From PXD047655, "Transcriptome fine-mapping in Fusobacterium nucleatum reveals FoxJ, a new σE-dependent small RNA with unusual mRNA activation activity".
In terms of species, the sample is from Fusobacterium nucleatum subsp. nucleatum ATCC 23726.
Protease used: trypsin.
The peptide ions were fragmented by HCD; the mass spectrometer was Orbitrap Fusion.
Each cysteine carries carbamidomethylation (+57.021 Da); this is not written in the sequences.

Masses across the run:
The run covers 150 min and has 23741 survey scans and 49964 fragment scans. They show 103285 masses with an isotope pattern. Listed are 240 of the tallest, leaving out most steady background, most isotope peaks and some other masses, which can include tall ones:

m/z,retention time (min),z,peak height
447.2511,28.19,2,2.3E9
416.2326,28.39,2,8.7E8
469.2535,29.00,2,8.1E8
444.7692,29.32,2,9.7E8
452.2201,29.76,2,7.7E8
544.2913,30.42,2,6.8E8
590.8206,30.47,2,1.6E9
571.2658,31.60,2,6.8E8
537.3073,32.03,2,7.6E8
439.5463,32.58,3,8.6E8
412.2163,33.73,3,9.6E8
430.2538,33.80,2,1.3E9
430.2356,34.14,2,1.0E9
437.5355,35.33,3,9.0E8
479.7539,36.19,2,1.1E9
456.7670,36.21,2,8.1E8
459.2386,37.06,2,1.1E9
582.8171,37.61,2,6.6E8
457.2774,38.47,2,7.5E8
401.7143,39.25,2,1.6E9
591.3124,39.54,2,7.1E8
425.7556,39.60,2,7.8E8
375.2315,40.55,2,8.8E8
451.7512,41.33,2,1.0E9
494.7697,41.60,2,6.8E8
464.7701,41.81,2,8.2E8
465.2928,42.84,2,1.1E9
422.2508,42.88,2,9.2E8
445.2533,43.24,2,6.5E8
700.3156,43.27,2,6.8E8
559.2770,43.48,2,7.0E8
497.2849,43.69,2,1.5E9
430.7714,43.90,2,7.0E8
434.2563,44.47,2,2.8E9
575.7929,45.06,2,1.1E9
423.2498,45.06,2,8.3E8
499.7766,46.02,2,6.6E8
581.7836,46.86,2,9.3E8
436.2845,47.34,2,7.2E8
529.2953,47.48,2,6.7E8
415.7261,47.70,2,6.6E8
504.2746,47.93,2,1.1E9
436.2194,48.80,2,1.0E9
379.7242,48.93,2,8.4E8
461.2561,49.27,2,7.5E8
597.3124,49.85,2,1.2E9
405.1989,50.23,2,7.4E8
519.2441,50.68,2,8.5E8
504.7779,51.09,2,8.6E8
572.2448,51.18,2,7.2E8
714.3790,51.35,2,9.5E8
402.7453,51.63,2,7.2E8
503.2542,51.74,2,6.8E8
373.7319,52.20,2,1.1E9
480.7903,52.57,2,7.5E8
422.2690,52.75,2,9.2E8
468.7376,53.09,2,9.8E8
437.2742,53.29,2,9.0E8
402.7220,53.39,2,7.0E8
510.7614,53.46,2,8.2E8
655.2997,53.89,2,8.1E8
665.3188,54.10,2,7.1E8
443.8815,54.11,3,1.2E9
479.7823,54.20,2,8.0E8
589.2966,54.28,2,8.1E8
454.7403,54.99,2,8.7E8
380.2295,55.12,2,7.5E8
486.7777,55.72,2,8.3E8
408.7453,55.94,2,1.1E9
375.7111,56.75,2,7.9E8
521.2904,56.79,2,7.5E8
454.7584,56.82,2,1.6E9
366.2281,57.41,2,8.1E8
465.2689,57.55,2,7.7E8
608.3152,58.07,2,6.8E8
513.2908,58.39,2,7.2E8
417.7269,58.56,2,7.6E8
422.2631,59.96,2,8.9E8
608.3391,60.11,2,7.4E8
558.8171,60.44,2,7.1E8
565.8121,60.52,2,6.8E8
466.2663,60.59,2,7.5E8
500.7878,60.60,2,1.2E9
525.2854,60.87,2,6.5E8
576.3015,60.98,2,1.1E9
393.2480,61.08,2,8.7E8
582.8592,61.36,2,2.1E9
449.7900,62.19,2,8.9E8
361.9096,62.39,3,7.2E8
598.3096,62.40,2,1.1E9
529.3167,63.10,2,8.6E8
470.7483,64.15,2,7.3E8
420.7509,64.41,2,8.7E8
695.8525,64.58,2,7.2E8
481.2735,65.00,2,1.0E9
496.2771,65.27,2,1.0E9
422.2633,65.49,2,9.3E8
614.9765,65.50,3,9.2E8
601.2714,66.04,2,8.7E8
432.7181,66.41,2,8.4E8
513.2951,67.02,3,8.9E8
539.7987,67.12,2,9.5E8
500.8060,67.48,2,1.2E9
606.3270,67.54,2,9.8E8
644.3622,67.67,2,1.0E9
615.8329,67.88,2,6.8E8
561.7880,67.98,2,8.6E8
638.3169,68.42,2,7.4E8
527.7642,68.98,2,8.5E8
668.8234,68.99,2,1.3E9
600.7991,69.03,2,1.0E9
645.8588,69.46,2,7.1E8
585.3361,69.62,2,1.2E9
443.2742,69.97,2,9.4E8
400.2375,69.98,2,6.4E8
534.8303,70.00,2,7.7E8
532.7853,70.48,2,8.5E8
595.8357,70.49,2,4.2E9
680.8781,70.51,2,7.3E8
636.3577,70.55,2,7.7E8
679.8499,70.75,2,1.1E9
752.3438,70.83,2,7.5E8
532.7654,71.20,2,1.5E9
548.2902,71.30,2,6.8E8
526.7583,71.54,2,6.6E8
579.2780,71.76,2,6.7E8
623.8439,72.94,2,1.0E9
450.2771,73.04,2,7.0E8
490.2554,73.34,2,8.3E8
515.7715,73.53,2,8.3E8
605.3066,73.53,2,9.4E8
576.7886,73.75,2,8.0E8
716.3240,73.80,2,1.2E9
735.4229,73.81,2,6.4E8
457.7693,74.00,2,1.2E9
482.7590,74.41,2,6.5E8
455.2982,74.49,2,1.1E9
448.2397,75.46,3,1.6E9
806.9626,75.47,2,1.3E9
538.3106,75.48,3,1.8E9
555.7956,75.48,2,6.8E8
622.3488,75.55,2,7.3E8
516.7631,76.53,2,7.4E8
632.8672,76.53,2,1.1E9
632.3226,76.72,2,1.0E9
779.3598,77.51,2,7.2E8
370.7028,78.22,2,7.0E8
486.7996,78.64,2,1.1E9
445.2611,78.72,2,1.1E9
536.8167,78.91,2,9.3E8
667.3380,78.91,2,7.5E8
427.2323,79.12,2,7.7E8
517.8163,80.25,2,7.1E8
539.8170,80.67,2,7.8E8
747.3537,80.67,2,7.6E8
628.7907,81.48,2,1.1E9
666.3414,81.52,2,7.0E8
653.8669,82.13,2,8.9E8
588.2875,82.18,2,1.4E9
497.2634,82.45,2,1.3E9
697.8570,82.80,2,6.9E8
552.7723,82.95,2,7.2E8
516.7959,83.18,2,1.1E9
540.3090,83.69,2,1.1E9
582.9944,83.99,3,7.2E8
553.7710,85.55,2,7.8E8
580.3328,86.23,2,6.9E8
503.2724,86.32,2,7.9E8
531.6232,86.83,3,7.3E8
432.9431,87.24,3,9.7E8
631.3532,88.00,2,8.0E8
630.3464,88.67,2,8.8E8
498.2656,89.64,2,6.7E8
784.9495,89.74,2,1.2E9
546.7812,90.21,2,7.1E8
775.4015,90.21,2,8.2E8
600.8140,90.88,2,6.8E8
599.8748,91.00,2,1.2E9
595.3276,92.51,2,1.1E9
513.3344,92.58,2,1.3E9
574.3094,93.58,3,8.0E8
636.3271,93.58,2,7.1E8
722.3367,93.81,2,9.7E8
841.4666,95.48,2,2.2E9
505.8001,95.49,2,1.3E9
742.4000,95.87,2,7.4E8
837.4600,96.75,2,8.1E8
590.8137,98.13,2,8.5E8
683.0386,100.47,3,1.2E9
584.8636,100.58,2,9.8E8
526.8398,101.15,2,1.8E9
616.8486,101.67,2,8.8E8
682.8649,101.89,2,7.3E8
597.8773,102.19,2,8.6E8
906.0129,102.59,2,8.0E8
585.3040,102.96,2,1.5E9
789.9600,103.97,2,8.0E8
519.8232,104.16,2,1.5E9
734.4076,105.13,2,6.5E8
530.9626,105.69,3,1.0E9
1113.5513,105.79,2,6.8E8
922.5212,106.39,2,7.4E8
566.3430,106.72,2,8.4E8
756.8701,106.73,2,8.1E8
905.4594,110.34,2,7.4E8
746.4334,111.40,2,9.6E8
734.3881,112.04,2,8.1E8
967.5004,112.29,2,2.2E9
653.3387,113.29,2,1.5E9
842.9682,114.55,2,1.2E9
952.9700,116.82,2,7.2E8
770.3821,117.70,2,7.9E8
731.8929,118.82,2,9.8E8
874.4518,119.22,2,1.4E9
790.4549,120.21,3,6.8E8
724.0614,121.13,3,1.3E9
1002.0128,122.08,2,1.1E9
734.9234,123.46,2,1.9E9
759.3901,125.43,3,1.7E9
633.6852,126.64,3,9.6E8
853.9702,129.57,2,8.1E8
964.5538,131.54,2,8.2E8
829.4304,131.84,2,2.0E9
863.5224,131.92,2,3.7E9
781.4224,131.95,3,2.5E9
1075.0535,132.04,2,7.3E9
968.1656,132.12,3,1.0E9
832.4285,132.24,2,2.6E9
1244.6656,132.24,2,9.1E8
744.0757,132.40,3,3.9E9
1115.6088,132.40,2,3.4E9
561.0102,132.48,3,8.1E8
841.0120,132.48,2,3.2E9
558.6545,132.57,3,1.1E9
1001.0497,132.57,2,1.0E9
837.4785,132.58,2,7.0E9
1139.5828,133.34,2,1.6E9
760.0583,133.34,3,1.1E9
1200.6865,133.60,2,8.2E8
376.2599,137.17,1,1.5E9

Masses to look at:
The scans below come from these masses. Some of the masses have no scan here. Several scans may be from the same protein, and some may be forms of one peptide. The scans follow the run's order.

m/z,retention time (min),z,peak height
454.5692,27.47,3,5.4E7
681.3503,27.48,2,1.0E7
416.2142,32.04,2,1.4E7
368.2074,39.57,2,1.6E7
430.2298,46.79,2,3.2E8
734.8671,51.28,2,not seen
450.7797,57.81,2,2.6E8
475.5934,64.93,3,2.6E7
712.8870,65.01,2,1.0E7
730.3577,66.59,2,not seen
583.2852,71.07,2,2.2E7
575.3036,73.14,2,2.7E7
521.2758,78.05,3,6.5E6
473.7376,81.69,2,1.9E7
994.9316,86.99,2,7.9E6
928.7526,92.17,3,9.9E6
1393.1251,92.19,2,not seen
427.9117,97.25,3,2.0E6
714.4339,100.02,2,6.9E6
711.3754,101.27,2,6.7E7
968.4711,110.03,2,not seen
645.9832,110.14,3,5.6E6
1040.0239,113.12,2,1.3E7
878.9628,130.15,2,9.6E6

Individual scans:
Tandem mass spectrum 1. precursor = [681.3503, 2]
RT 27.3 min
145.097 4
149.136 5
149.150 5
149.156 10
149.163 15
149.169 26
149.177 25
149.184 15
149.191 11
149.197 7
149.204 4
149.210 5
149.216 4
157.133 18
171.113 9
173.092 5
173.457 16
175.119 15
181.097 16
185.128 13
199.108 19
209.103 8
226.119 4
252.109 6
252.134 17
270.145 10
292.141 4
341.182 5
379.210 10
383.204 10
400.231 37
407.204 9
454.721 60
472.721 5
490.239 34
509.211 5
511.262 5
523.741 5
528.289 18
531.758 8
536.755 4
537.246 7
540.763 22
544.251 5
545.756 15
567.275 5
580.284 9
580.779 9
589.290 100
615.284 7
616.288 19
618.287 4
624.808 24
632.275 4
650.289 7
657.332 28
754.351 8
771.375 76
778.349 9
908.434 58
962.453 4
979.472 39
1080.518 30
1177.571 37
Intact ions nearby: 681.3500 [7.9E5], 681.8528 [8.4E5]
Matched peaks: 145.097 = TA-CO internal, 157.133 = a2, 171.113 = PT-CO internal, 173.092 = TA internal, 175.119 = y1, 181.097 = PT-H2O internal, 185.128 = b2, 199.108 = PT internal, 209.103 = AH internal, 226.119 = QP internal, 252.109 = HN internal, 252.134 = APT-H2O internal, 270.145 = APT internal, 341.182 = APTA internal, 383.204 = y3-NH3, 400.231 = y3, 407.204 = PTAH internal, 454.721 = y7^2, 490.239 = y8^2, 509.211 = HNEQ internal, 511.262 = y4-NH3, 528.289 = y4, 531.758 = y9-H2O^2, 540.763 = y9^2, 580.284 = y10-H2O^2, 580.779 = y10-NH3^2, 589.290 = y10^2, 624.808 = y11^2, 650.289 = PTAHNE internal, 657.332 = y5, 754.351 = y6-NH3, 771.375 = y6, 908.434 = y7, 979.472 = y8, 1080.518 = y9, 1177.571 = y10
Peptide call: IAPTAHNEQPQR
Assignment confidence: near certain, 99%
Other possibilities: none
Source protein: Nitroreductase family protein (HMPREF0397_0434, D5RB49)

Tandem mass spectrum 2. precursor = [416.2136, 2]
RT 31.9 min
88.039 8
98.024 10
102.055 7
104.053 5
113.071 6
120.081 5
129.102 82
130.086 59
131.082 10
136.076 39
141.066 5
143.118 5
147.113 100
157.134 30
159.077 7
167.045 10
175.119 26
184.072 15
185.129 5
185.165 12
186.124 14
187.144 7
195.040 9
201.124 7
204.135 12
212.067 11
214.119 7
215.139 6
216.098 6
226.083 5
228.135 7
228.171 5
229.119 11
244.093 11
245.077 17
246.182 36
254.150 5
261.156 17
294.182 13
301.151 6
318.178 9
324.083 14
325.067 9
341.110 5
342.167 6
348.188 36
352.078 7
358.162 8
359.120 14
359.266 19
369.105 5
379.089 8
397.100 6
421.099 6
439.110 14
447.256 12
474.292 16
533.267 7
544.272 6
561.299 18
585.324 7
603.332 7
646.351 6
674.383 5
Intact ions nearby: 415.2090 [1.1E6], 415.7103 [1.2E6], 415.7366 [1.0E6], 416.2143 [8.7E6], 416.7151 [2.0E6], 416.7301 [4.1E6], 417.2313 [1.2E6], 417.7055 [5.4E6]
Matched peaks: 88.039 = D immonium, 102.055 = E immonium, 129.102 = y1-H2O, 130.086 = y1-NH3, 147.113 = y1, 212.067 = b2-NH3, 228.171 = y2-H2O, 246.182 = y2, 341.110 = b3-NH3, 358.162 = EDL internal, 359.120 = NED internal, 359.266 = y3, 474.292 = y4, 585.324 = y5-H2O, 603.332 = y5
Peptide call: NNEDLVK
Assignment confidence: near certain, 99%
Other possibilities: none
Source protein: Nitroreductase family protein (HMPREF0397_0434, D5RB49)

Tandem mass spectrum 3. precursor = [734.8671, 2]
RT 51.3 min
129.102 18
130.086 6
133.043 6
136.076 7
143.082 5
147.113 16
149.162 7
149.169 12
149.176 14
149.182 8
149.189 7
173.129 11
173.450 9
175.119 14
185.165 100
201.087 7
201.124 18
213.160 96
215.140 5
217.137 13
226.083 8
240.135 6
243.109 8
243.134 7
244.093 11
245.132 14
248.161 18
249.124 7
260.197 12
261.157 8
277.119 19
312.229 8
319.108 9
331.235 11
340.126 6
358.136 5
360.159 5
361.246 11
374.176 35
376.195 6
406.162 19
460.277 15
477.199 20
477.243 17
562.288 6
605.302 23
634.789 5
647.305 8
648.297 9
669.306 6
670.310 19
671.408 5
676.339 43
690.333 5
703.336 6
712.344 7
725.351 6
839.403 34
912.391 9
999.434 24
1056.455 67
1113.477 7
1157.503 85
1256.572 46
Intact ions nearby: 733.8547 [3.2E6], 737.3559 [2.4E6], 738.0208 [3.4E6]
Matched peaks: 133.043 = C(cam) immonium, 136.076 = Y immonium, 173.129 = VT-CO internal, 175.119 = y1, 185.165 = a2, 201.124 = VT internal, 213.160 = b2, 312.229 = b3, 319.108 = TGC internal, 376.195 = y3, 477.243 = y4, 605.302 = y5, 676.339 = y6, 839.403 = y7, 999.434 = y8, 1056.455 = y9, 1157.503 = y10, 1256.572 = y11
Peptide call: VIVTGCYAQTNSR
Assignment confidence: near certain, 99%
Other possibilities: none
Source protein: Threonylcarbamoyladenosine tRNA methylthiotransferase MtaB (mtaB, A0A3P1VWG5)

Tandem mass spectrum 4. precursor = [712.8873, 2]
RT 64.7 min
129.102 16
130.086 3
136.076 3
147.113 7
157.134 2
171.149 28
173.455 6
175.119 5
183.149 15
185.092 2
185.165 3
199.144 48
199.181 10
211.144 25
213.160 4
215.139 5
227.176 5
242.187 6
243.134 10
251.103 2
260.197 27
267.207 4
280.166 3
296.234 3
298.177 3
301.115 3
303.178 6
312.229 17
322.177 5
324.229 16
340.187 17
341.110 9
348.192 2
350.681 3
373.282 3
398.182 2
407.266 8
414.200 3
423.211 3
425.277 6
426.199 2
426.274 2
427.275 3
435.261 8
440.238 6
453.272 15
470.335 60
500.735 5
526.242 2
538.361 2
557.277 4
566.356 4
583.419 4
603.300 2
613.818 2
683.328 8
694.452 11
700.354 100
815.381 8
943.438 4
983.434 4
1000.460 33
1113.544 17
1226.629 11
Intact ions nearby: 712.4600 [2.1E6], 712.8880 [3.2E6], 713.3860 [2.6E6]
Matched peaks: 136.076 = Y immonium, 171.149 = a2, 175.119 = y1, 185.165 = VL-CO internal, 199.144 = b2, 199.181 = LL-CO internal, 213.160 = VL internal, 227.176 = LL internal, 301.115 = GQD internal, 303.178 = y2, 312.229 = b3, 398.182 = PYH internal, 414.200 = LGQD internal, 423.211 = y3-NH3, 440.238 = y3, 500.735 = y8^2, 526.242 = PYHQ internal, 557.277 = y9^2, 603.300 = y4, 613.818 = y10^2, 683.328 = y5-NH3, 700.354 = y5, 815.381 = y6, 943.438 = y7, 983.434 = y8-NH3, 1000.460 = y8, 1113.544 = y9, 1226.629 = y10
Peptide call: VVLLGQDPYHQR
Assignment confidence: near certain, 99%
Other possibilities: none
Source protein: Uracil-DNA glycosylase (ung, Q8R634)

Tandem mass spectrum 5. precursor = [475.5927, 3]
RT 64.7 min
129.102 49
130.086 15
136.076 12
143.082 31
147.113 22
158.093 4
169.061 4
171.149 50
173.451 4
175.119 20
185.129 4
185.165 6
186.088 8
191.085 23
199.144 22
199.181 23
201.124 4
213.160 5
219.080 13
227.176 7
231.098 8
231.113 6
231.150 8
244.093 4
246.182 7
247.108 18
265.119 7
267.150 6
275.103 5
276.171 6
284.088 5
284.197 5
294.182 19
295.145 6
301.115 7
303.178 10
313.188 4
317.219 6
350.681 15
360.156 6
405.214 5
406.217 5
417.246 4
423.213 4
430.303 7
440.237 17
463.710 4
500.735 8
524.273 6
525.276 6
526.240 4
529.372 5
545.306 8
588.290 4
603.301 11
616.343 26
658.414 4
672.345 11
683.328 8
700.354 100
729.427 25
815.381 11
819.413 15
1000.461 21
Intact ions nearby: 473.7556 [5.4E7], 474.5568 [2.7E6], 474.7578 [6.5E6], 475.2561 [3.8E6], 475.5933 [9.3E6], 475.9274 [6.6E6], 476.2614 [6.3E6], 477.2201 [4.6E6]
The same neutral mass as scan 4, in a different charge state and at about the same time. Shared peaks include that scan's y1, y2, y3, y4, y5, y6, y8 and y8^2.
Matched peaks: 136.076 = Y immonium, 158.093 = y1-NH3, 171.149 = a2, 175.119 = y1, 199.144 = b2, 284.197 = LLG internal, 301.115 = GQD internal, 303.178 = y2, 350.681 = y5^2, 423.213 = y3-NH3, 440.237 = y3, 463.710 = y7-NH3^2, 500.735 = y8^2, 526.240 = PYHQ internal, 603.301 = y4, 683.328 = y5-NH3, 700.354 = y5, 815.381 = y6, 1000.461 = y8
Peptide call: VVLLGQDPYHQR
Assignment confidence: near certain, 99%
Other possibilities: none
Source protein: Uracil-DNA glycosylase (ung, Q8R634)
Looks chimeric with: EYEVLAVK, charge 2, m/z 475.76; its peaks: 147.113 = y1, 246.182 = y2, 317.219 = y3, 430.303 = y4, 529.372 = y5, 658.414 = y6

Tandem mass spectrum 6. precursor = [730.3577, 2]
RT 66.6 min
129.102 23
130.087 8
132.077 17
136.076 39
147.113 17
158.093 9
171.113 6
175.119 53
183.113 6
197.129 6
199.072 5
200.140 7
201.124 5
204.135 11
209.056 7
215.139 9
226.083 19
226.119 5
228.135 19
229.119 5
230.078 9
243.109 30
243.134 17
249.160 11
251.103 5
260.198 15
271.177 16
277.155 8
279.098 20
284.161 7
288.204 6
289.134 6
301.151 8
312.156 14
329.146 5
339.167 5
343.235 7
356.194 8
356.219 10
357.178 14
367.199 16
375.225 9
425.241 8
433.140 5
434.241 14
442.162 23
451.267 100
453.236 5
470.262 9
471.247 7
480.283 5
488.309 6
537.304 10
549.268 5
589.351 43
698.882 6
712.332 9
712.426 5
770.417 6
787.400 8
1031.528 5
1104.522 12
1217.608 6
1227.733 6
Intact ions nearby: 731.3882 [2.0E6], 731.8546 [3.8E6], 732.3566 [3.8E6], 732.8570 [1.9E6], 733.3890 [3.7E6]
Matched peaks: 129.102 = y1-H2O, 130.087 = y1-NH3, 136.076 = Y immonium, 147.113 = y1, 204.135 = y2, 226.083 = b2-NH3, 243.109 = b2, 339.167 = b3-NH3, 356.194 = b3, 367.199 = y3, 480.283 = y4, 537.304 = y5, 787.400 = y7, 1104.522 = y10, 1217.608 = y11
Peptide call: NQLSTESYGLYGK
Assignment confidence: near certain, 99%
Other possibilities: none
Source protein: histidine kinase (HMPREF0397_1447, D5RE12)

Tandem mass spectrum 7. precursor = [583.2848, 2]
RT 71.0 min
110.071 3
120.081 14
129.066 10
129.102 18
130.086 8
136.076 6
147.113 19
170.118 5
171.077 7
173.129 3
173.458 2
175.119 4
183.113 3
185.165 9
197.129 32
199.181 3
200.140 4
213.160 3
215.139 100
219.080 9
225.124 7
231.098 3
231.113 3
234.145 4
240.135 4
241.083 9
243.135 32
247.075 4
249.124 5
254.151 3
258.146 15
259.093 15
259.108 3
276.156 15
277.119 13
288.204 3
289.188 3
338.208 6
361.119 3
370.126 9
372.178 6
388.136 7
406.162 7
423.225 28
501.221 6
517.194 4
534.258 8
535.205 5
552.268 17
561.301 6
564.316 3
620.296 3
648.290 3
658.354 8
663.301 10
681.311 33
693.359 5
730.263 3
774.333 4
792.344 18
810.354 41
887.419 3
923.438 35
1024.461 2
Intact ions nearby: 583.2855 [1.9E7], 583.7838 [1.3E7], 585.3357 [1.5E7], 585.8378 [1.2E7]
Matched peaks: 120.081 = F immonium, 129.102 = y1-H2O, 130.086 = y1-NH3, 147.113 = y1, 215.139 = a2, 225.124 = b2-H2O, 231.098 = EE-CO internal, 241.083 = EE-H2O internal, 243.135 = b2, 249.124 = EF-CO internal, 258.146 = y2-H2O, 259.093 = EE internal, 259.108 = EF-H2O internal, 276.156 = y2, 277.119 = EF internal, 338.208 = b3-H2O, 370.126 = EEE-H2O internal, 372.178 = LEE internal, 388.136 = EEE internal, 406.162 = EEF internal, 423.225 = y3, 501.221 = LEEE internal, 534.258 = y4-H2O, 535.205 = EEEF internal, 552.268 = y4, 663.301 = y5-H2O, 681.311 = y5, 792.344 = y6-H2O, 810.354 = y6, 923.438 = y7
Peptide call: EILEEEFEK
Assignment confidence: near certain, 99%
Other possibilities: none
Source protein: Uracil-DNA glycosylase (ung, Q8R634)

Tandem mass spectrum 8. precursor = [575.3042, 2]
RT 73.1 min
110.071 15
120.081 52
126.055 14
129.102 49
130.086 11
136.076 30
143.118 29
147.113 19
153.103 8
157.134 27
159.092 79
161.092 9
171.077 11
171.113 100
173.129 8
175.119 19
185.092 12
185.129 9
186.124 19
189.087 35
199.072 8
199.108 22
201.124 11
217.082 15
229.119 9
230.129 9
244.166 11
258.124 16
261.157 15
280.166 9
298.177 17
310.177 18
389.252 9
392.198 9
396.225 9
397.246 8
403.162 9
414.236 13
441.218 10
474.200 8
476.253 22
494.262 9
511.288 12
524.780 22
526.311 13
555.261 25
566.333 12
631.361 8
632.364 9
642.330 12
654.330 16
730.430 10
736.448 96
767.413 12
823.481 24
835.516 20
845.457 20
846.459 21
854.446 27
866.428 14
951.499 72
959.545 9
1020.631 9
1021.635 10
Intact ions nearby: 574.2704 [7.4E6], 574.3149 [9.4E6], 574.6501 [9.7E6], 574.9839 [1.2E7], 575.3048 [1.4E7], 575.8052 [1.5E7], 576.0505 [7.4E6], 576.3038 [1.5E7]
Matched peaks: 129.102 = y1-H2O, 130.086 = y1-NH3, 136.076 = Y immonium, 147.113 = y1, 171.113 = a2, 199.108 = b2, 280.166 = PSL-H2O internal, 298.177 = PSL internal, 310.177 = y2, 397.246 = PSLV internal, 414.236 = SLVN internal, 441.218 = y3, 476.253 = y8^2, 511.288 = PSLVN internal, 524.780 = y9^2, 555.261 = y4, 642.330 = PSLVNM internal, 654.330 = y5, 767.413 = y6, 854.446 = y7, 951.499 = y8
Peptide call: TPPSLVNMYK
Assignment confidence: near certain, 99%
Other possibilities: none
Source protein: Uracil-DNA glycosylase (ung, Q8R634)

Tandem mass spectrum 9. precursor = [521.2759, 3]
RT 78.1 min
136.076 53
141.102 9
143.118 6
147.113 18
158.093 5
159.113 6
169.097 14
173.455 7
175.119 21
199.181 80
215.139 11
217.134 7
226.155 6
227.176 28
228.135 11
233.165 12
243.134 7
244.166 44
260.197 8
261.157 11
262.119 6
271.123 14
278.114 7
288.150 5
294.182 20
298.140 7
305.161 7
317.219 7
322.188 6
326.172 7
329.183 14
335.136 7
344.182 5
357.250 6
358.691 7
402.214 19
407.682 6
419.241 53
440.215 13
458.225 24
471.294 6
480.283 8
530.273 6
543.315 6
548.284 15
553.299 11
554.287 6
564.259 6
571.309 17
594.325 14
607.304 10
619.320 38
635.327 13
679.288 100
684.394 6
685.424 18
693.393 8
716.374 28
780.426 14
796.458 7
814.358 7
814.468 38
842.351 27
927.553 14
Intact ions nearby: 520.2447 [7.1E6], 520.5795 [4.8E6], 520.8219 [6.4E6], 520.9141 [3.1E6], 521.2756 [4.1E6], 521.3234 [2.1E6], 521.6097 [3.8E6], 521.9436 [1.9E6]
Matched peaks: 136.076 = Y immonium, 147.113 = y1, 158.093 = a2, 159.113 = y3^2, 260.197 = y2, 317.219 = y3, 480.283 = y4, 594.325 = y5, 635.327 = b7, 693.393 = y6, 780.426 = y7
Peptide call: GQAHGLAFSVNYGIK
Assignment confidence: near certain, 99%
Other possibilities: none
Source protein: a variant or close relative of Uracil-DNA glycosylase (ung, Q8R634)
Looks chimeric with: ILETLNIPK, charge 2, m/z 520.82; its peaks: 227.176 = b2, 244.166 = y2, 357.250 = y3, 471.294 = y4, 684.394 = b6, 685.424 = y6, 814.468 = y7, 927.553 = y8

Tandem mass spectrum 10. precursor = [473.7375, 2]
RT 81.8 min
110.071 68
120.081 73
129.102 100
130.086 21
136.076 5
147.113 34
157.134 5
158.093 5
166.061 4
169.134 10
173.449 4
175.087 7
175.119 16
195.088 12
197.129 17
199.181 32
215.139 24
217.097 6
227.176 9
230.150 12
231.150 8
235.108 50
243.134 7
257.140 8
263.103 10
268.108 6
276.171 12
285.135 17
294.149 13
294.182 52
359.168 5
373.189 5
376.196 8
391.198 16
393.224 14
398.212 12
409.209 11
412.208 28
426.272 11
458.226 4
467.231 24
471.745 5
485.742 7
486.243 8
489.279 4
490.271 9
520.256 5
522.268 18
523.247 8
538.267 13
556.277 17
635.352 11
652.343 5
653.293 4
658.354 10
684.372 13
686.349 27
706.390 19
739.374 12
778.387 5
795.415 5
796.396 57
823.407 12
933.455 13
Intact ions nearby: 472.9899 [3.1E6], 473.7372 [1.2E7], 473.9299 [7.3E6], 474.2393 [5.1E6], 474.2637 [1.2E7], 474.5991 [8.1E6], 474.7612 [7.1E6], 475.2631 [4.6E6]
Matched peaks: 120.081 = F immonium, 129.102 = y1-H2O, 130.086 = y1-NH3, 147.113 = y1, 235.108 = a2, 263.103 = b2, 276.171 = y2-H2O, 294.182 = y2, 373.189 = b3-H2O, 391.198 = b3, 409.209 = y3, 520.256 = b4-H2O, 538.267 = b4, 556.277 = y4, 653.293 = b5, 684.372 = y5
Peptide call: DFKFDFK
Assignment confidence: near certain, 99%
Other possibilities: none
Source protein: Nitroreductase family protein (HMPREF0397_0434, D5RB49)

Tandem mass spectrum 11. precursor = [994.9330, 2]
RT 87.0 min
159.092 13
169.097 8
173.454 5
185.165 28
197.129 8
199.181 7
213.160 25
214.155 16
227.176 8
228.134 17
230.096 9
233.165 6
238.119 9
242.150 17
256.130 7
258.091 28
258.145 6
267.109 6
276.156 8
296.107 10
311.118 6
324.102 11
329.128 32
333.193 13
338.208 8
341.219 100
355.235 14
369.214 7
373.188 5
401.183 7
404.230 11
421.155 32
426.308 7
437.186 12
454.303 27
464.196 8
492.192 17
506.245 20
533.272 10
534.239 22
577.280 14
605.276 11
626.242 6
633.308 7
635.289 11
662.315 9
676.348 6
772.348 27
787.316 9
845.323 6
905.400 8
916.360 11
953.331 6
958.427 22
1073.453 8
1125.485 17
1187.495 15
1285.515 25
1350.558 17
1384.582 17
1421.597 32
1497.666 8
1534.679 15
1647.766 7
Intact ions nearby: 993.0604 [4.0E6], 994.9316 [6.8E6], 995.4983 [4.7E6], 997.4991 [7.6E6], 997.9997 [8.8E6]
Matched peaks: 159.092 = W immonium, 169.097 = b2, 311.118 = b3-H2O, 329.128 = b3, 333.193 = y2, 373.188 = LVC internal, 404.230 = y3, 421.155 = PCY internal, 437.186 = CYL internal, 464.196 = a4, 492.192 = b4, 533.272 = y4, 534.239 = PCYL internal, 577.280 = a5, 605.276 = b5, 633.308 = PCYLV internal, 662.315 = y5, 905.400 = y7, 1125.485 = y9, 1285.515 = y10, 1384.582 = y11, 1497.666 = y12
Peptide call: APCYLVCGYNEEEAWK
Assignment confidence: near certain, 99%
Other possibilities: none
Source protein: Nitroreductase family protein (HMPREF0397_0434, D5RB49)
Looks chimeric with: LVQLIAYNDWHETEEK, charge 2, m/z 994.49; its peaks: 213.160 = b2, 276.156 = y2, 341.219 = b3, 454.303 = b4, 506.245 = y4, 635.289 = y5, 772.348 = y6, 958.427 = y7, 1073.453 = y8, 1187.495 = y9, 1350.558 = y10, 1421.597 = y11, 1534.679 = y12, 1647.766 = y13

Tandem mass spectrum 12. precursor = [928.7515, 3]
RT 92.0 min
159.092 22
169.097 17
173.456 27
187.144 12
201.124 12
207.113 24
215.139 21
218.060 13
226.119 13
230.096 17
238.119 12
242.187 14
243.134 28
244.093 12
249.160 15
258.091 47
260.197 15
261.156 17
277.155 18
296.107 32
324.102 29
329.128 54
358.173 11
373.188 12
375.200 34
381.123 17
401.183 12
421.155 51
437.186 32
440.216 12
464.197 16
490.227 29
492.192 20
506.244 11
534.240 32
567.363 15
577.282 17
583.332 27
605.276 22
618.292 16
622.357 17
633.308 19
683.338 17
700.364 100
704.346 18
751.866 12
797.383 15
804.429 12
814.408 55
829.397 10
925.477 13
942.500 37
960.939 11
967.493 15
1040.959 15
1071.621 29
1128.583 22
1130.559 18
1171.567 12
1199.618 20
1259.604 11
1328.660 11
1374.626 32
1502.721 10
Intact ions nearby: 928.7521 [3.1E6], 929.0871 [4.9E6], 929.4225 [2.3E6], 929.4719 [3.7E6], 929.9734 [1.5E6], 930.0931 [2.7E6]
Against scan 11, this peptide measures about 795.38 Da heavier. Recurring here: scan 11's b2, b3, b4 and b5. Shifted by that mass: that scan's y2 to 1128.583 (y9 here), y3 to 1199.618 (y10 here), y4 to 1328.660 (y11 here).
Matched peaks: 159.092 = W immonium, 169.097 = b2, 218.060 = CG internal, 230.096 = PC-CO internal, 244.093 = NE internal, 249.160 = YL-CO internal, 258.091 = PC internal, 261.156 = y2, 277.155 = YL internal, 296.107 = CY-CO internal, 324.102 = CY internal, 329.128 = b3, 358.173 = y3-NH3, 373.188 = LVC internal, 375.200 = y3, 381.123 = CGY internal, 421.155 = PCY internal, 437.186 = CYL internal, 440.216 = NPLD internal, 464.197 = a4, 490.227 = y4, 492.192 = b4, 534.240 = PCYL internal, 577.282 = a5, 605.276 = b5, 633.308 = PCYLV internal, 683.338 = y6-NH3, 700.364 = y6, 704.346 = b6, 797.383 = y7-NH3, 814.408 = y7, 925.477 = y8-NH3, 942.500 = y8, 960.939 = y16^2, 1040.959 = y17^2, 1128.583 = y9, 1199.618 = y10, 1328.660 = y11
Peptide call: APCYLVCGYNEEEAWKNPLDNNK
Assignment confidence: near certain, 99%
Other possibilities: none
Source protein: Nitroreductase family protein (HMPREF0397_0434, D5RB49)

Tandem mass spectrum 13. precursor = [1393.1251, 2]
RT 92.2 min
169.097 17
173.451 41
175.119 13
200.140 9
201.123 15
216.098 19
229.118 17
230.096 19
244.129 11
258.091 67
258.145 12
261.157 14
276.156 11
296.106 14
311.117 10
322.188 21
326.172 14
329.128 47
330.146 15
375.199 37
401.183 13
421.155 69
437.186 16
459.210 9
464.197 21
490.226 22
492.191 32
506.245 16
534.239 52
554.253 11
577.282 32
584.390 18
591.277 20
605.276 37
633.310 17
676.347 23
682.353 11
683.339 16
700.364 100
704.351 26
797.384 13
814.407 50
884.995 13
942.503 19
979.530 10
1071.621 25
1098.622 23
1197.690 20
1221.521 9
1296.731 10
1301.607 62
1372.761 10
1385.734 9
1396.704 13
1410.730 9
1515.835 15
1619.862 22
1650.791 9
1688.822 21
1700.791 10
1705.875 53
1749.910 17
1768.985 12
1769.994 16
Matched peaks: 169.097 = b2, 244.129 = y2-NH3, 261.157 = y2, 311.117 = b3-H2O, 326.172 = PLD internal, 329.128 = b3, 375.199 = y3, 421.155 = PCY internal, 437.186 = CYL internal, 464.197 = a4, 490.226 = y4, 492.191 = b4, 534.239 = PCYL internal, 577.282 = a5, 605.276 = b5, 633.310 = PCYLV internal, 676.347 = a6, 682.353 = y6-H2O, 683.339 = y6-NH3, 700.364 = y6, 704.351 = b6, 797.384 = y7-NH3, 814.407 = y7, 942.503 = y8, 1700.791 = y14
Peptide call: APCYLVCGYNEEEAWKNPLDNNK via the M+1 peak
Assignment confidence: near certain, 99%
Other possibilities: none
Source protein: Nitroreductase family protein (HMPREF0397_0434, D5RB49)

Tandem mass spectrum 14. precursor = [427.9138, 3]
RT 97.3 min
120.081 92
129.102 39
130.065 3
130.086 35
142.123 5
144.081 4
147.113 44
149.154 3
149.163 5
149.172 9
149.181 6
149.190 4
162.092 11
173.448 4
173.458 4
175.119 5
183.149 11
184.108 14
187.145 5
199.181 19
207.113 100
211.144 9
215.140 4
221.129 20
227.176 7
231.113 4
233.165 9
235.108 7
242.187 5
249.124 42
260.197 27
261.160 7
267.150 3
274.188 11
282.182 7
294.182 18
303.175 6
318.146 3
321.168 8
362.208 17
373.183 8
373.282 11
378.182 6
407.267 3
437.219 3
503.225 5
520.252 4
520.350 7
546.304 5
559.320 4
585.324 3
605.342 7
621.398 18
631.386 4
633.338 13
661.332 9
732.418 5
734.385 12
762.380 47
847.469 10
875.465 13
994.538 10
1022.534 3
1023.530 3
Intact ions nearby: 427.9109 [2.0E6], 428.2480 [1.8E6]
Matched peaks: 120.081 = F immonium, 129.102 = y1-H2O, 130.086 = y1-NH3, 147.113 = y1, 187.145 = a2, 215.140 = b2, 294.182 = y2, 373.183 = b6-NH3^2, 407.267 = y3, 520.252 = TDRF internal, 520.350 = y4, 546.304 = RFEI internal, 605.342 = a5, 631.386 = y5-H2O, 633.338 = b5, 734.385 = a6, 762.380 = b6, 847.469 = a7, 875.465 = b7
Peptide call: ITDRFEILFK
Assignment confidence: toss-up, 40%
Other possibilities: ITDRFIELFK - long shot, 35%; something else - long shot, 25%

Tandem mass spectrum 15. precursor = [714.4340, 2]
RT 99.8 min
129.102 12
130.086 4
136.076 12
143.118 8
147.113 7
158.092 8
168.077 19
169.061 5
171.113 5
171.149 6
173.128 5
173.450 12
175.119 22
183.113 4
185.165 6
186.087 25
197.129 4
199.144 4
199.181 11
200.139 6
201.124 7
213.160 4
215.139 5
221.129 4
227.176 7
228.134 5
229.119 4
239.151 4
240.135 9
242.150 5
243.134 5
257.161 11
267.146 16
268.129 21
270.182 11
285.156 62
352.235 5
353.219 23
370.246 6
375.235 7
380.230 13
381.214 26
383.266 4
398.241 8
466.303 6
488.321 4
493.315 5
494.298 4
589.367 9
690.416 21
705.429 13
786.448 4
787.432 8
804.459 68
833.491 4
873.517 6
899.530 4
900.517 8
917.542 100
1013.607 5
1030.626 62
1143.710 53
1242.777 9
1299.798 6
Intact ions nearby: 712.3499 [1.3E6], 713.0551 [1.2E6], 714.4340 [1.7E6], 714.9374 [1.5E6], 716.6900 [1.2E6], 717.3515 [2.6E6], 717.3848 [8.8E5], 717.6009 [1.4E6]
Matched peaks: 158.092 = a2, 168.077 = b2-H2O, 169.061 = b2-NH3, 173.128 = TV-CO internal, 175.119 = y1, 183.113 = TV-H2O internal, 185.165 = VL-CO internal, 186.087 = b2, 197.129 = TL-H2O internal, 199.181 = LL-CO internal, 200.139 = LN-CO internal, 201.124 = TV internal, 213.160 = VL internal, 215.139 = TL internal, 227.176 = LL internal, 228.134 = LN internal, 257.161 = a3, 267.146 = b3-H2O, 268.129 = b3-NH3, 270.182 = GVL internal, 285.156 = b3, 370.246 = a4, 375.235 = y3, 380.230 = b4-H2O, 381.214 = b4-NH3, 383.266 = GVLL internal, 398.241 = b4, 488.321 = y4, 493.315 = b5-H2O, 494.298 = b5-NH3, 589.367 = y5, 690.416 = y6, 705.429 = parent-H2O^2, 786.448 = y7-H2O, 787.432 = y7-NH3, 804.459 = y7, 899.530 = y8-H2O, 900.517 = y8-NH3, 917.542 = y8, 1013.607 = y9-NH3, 1030.626 = y9, 1143.710 = y10, 1242.777 = y11, 1299.798 = y12
Peptide call: QGVLLLNTTLTVR
Assignment confidence: near certain, 99%
Other possibilities: none
Source protein: Uracil-DNA glycosylase (ung, Q8R634)

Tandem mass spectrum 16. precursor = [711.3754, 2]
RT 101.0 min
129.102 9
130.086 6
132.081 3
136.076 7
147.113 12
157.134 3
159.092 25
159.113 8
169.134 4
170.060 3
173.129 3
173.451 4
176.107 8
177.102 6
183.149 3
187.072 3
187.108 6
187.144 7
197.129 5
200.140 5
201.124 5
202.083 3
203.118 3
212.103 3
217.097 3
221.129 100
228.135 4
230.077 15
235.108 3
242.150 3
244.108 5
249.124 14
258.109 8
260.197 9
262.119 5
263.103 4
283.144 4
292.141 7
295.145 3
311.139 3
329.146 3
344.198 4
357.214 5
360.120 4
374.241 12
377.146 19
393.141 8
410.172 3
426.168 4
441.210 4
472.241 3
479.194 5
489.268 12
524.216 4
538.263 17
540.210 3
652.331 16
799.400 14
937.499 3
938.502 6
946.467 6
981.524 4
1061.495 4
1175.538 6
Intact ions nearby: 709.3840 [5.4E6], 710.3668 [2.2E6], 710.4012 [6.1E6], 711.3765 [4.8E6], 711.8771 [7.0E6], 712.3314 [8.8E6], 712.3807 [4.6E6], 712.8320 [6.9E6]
Matched peaks: 129.102 = y1-H2O, 130.086 = y1-NH3, 147.113 = y1, 159.092 = W immonium, 260.197 = y2, 937.499 = y8
Peptide call: IGWQTFTDNVIK
Assignment confidence: very likely, 90%
Other possibilities: none
Source protein: Uracil-DNA glycosylase (ung, Q8R634)
Looks chimeric with: TFNDFFYDNLK, charge 2, m/z 712.33; its peaks: 249.124 = b2, 374.241 = y3, 489.268 = y4, 652.331 = y5, 799.400 = y6, 946.467 = y7, 1061.495 = y8, 1175.538 = y9

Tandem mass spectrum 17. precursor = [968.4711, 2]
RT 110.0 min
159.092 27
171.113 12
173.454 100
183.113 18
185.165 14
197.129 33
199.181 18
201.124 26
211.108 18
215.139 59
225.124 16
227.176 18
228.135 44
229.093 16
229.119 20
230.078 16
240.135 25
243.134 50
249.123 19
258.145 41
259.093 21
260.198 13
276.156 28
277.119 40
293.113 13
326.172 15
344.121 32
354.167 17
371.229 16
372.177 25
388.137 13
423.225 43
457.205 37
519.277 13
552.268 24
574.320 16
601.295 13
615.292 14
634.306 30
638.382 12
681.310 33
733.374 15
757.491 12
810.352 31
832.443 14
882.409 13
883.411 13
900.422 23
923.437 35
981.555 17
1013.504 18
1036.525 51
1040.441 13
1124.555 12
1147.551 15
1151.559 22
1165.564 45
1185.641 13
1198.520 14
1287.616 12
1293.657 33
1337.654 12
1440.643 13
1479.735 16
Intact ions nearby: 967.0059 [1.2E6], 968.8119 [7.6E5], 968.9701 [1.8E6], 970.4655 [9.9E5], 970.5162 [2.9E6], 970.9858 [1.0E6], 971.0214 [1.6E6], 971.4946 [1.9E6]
Compared with scan 7, this peptide measures about 770.37 Da heavier. The peaks in common include that scan's y2, y3, y4, y5, y6 and y7. Moved by the same mass: scan 7's b2 to 1013.504 (b8 here).
Matched peaks: 159.092 = W immonium, 211.108 = b2-NH3, 228.135 = b2, 258.145 = y2-H2O, 276.156 = y2, 344.121 = NND internal, 354.167 = LEE-H2O internal, 371.229 = KEI internal, 372.177 = LEE internal, 388.137 = EEE internal, 423.225 = y3, 457.205 = b4, 552.268 = y4, 681.310 = y5, 810.352 = y6, 882.409 = b7-H2O, 883.411 = b7-H2O M+1, 900.422 = b7, 923.437 = y7, 1013.504 = b8, 1036.525 = y8, 1147.551 = y9-H2O, 1165.564 = y9, 1293.657 = y10, 1479.735 = y11
Peptide call: INNDWKEILEEEFEK
Assignment confidence: near certain, 99%
Other possibilities: none
Source protein: Uracil-DNA glycosylase (ung, Q8R634)

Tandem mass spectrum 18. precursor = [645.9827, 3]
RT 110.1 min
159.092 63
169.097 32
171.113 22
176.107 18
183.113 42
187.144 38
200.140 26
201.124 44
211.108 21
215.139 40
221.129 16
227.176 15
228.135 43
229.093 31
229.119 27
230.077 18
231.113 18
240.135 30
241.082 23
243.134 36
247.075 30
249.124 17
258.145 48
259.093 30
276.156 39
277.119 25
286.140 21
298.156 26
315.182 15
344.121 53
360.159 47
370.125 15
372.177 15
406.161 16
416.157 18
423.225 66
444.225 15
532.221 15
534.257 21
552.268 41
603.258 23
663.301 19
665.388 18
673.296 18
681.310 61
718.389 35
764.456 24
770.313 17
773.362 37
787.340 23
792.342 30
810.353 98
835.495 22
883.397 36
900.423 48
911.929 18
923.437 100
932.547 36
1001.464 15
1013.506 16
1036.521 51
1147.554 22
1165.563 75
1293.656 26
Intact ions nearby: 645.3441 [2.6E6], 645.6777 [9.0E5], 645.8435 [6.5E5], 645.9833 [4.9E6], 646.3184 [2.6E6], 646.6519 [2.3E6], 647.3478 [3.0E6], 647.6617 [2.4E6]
Same neutral mass as scan 17, at another charge and at about the same time. Shared peaks include scan 17's y3, y4, y5, y6, y7, y8, y9 and y10.
Matched peaks: 159.092 = W immonium, 200.140 = a2, 211.108 = b2-NH3, 215.139 = EI-CO internal, 227.176 = IL internal, 228.135 = b2, 229.093 = NN internal, 230.077 = ND internal, 241.082 = EE-H2O internal, 243.134 = EI internal, 249.124 = EF-CO internal, 258.145 = y2-H2O, 259.093 = EE internal, 276.156 = y2, 277.119 = EF internal, 315.182 = WK internal, 344.121 = NND internal, 372.177 = LEE internal, 406.161 = EEF internal, 416.157 = NDW internal, 423.225 = y3, 444.225 = WKE internal, 534.257 = y4-H2O, 552.268 = y4, 663.301 = y5-H2O, 681.310 = y5, 792.342 = y6-H2O, 810.353 = y6, 883.397 = b7-NH3, 900.423 = b7, 911.929 = y14^2, 923.437 = y7, 1013.506 = b8, 1036.521 = y8, 1147.554 = y9-H2O, 1165.563 = y9, 1293.656 = y10
Peptide call: INNDWKEILEEEFEK
Assignment confidence: near certain, 99%
Other possibilities: none
Source protein: Uracil-DNA glycosylase (ung, Q8R634)

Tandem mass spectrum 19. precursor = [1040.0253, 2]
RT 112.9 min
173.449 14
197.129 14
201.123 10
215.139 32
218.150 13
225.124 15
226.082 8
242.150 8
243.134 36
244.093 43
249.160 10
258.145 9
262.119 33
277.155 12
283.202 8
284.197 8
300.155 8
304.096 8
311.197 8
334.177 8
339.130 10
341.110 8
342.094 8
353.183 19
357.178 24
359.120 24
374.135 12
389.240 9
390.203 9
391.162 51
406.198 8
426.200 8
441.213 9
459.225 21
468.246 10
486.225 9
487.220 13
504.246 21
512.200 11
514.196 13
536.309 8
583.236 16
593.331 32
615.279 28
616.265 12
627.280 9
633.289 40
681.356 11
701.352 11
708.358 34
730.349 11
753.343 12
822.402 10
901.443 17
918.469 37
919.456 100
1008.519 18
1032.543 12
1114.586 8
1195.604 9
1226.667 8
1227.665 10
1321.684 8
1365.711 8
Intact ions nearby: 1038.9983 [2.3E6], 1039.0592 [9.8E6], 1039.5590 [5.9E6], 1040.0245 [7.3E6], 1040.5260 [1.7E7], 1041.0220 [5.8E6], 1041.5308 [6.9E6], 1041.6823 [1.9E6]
Matched peaks: 215.139 = a2, 225.124 = b2-H2O, 243.134 = b2, 258.145 = y2-H2O, 284.197 = LGL internal, 334.177 = GLY internal, 353.183 = b3-H2O, 357.178 = LQD internal, 359.120 = QDD internal, 389.240 = y3, 390.203 = FLE internal, 486.225 = b4, 536.309 = y4, 583.236 = b5-H2O, 593.331 = y5, 708.358 = y6, 753.343 = b7-H2O, 822.402 = y7, 901.443 = y8-H2O, 919.456 = y8, 1032.543 = y9, 1195.604 = y10, 1365.711 = y12
Peptide call: ELQDDLGLYIPNN(deam)GFLEK
Assignment confidence: near certain, 98%
Other possibilities: none
Source protein: Uracil-DNA glycosylase (ung, Q8R634)

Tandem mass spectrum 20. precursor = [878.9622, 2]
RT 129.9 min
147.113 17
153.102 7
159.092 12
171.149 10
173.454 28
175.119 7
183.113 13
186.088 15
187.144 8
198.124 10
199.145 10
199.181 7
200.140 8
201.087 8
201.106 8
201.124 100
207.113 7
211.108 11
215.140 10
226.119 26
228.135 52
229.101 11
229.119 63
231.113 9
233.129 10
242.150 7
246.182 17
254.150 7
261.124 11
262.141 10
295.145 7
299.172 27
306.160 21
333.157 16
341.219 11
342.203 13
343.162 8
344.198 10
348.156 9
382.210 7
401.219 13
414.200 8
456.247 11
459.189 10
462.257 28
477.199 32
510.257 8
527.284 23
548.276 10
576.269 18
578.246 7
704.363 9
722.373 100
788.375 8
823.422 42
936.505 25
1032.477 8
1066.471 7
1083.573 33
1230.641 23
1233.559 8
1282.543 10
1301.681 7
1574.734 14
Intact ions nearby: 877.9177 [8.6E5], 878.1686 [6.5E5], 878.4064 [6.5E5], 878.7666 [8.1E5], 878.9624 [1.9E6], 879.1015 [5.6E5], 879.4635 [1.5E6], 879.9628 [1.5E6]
Matched peaks: 147.113 = y1, 186.088 = NA internal, 187.144 = LT-CO internal, 200.140 = LN-CO internal, 201.124 = a2, 211.108 = b2-H2O, 215.140 = LT internal, 228.135 = LN internal, 229.119 = b2, 233.129 = PY-CO internal, 246.182 = y2, 261.124 = PY internal, 295.145 = FF internal, 299.172 = LNA internal, 333.157 = NAF internal, 341.219 = ILN internal, 342.203 = b3, 348.156 = PYS internal, 456.247 = b4, 462.257 = y4, 477.199 = PYSE internal, 510.257 = b5-NH3, 527.284 = b5, 576.269 = PYSEV internal, 704.363 = y6-H2O, 722.373 = y6, 823.422 = y7, 936.505 = y8, 1083.573 = y9, 1230.641 = y10, 1301.681 = y11
Peptide call: DILNAFFLTPYSEVK
Assignment confidence: near certain, 99%
Other possibilities: none
Source protein: Uracil-DNA glycosylase (ung, Q8R634)

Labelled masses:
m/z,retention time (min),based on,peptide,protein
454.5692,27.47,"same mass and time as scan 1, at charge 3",IAPTAHNEQPQR,Nitroreductase family protein (D5RB49)
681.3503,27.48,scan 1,IAPTAHNEQPQR,Nitroreductase family protein (D5RB49)
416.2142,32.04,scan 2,NNEDLVK,Nitroreductase family protein (D5RB49)
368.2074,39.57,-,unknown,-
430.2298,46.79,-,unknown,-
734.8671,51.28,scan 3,VIVTGCYAQTNSR,mtaB
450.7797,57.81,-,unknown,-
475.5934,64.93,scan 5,VVLLGQDPYHQR,ung
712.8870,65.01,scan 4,VVLLGQDPYHQR,ung
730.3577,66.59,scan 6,NQLSTESYGLYGK,histidine kinase (D5RE12)
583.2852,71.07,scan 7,EILEEEFEK,ung
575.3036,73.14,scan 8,TPPSLVNMYK,ung
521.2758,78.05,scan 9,GQAHGLAFSVNYGIK,a variant or close relative of ung
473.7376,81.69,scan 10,DFKFDFK,Nitroreductase family protein (D5RB49)
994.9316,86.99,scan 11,APCYLVCGYNEEEAWK,Nitroreductase family protein (D5RB49)
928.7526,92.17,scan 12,APCYLVCGYNEEEAWKNPLDNNK,Nitroreductase family protein (D5RB49)
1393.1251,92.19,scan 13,APCYLVCGYNEEEAWKNPLDNNK via the M+1 peak,Nitroreductase family protein (D5RB49)
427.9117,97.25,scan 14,ITDRFEILFK (only a guess),-
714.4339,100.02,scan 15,QGVLLLNTTLTVR,ung
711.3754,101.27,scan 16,IGWQTFTDNVIK,ung
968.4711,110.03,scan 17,INNDWKEILEEEFEK,ung
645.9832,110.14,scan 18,INNDWKEILEEEFEK,ung
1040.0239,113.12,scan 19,ELQDDLGLYIPNN(deam)GFLEK,ung
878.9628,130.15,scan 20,DILNAFFLTPYSEVK,ung

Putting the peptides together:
- Scans 1, 2, 10, 11, 12 and 13: 5 peptides of Nitroreductase family protein (HMPREF0397_0434, D5RB49). These scans cover residues 35-46, 62-91 and 163-169 of its 171 residues.
- Scans 4, 5, 7, 8, 9, 15, 16, 17, 18, 19 and 20: 9 peptides of Uracil-DNA glycosylase (ung, Q8R634) or of its close relatives.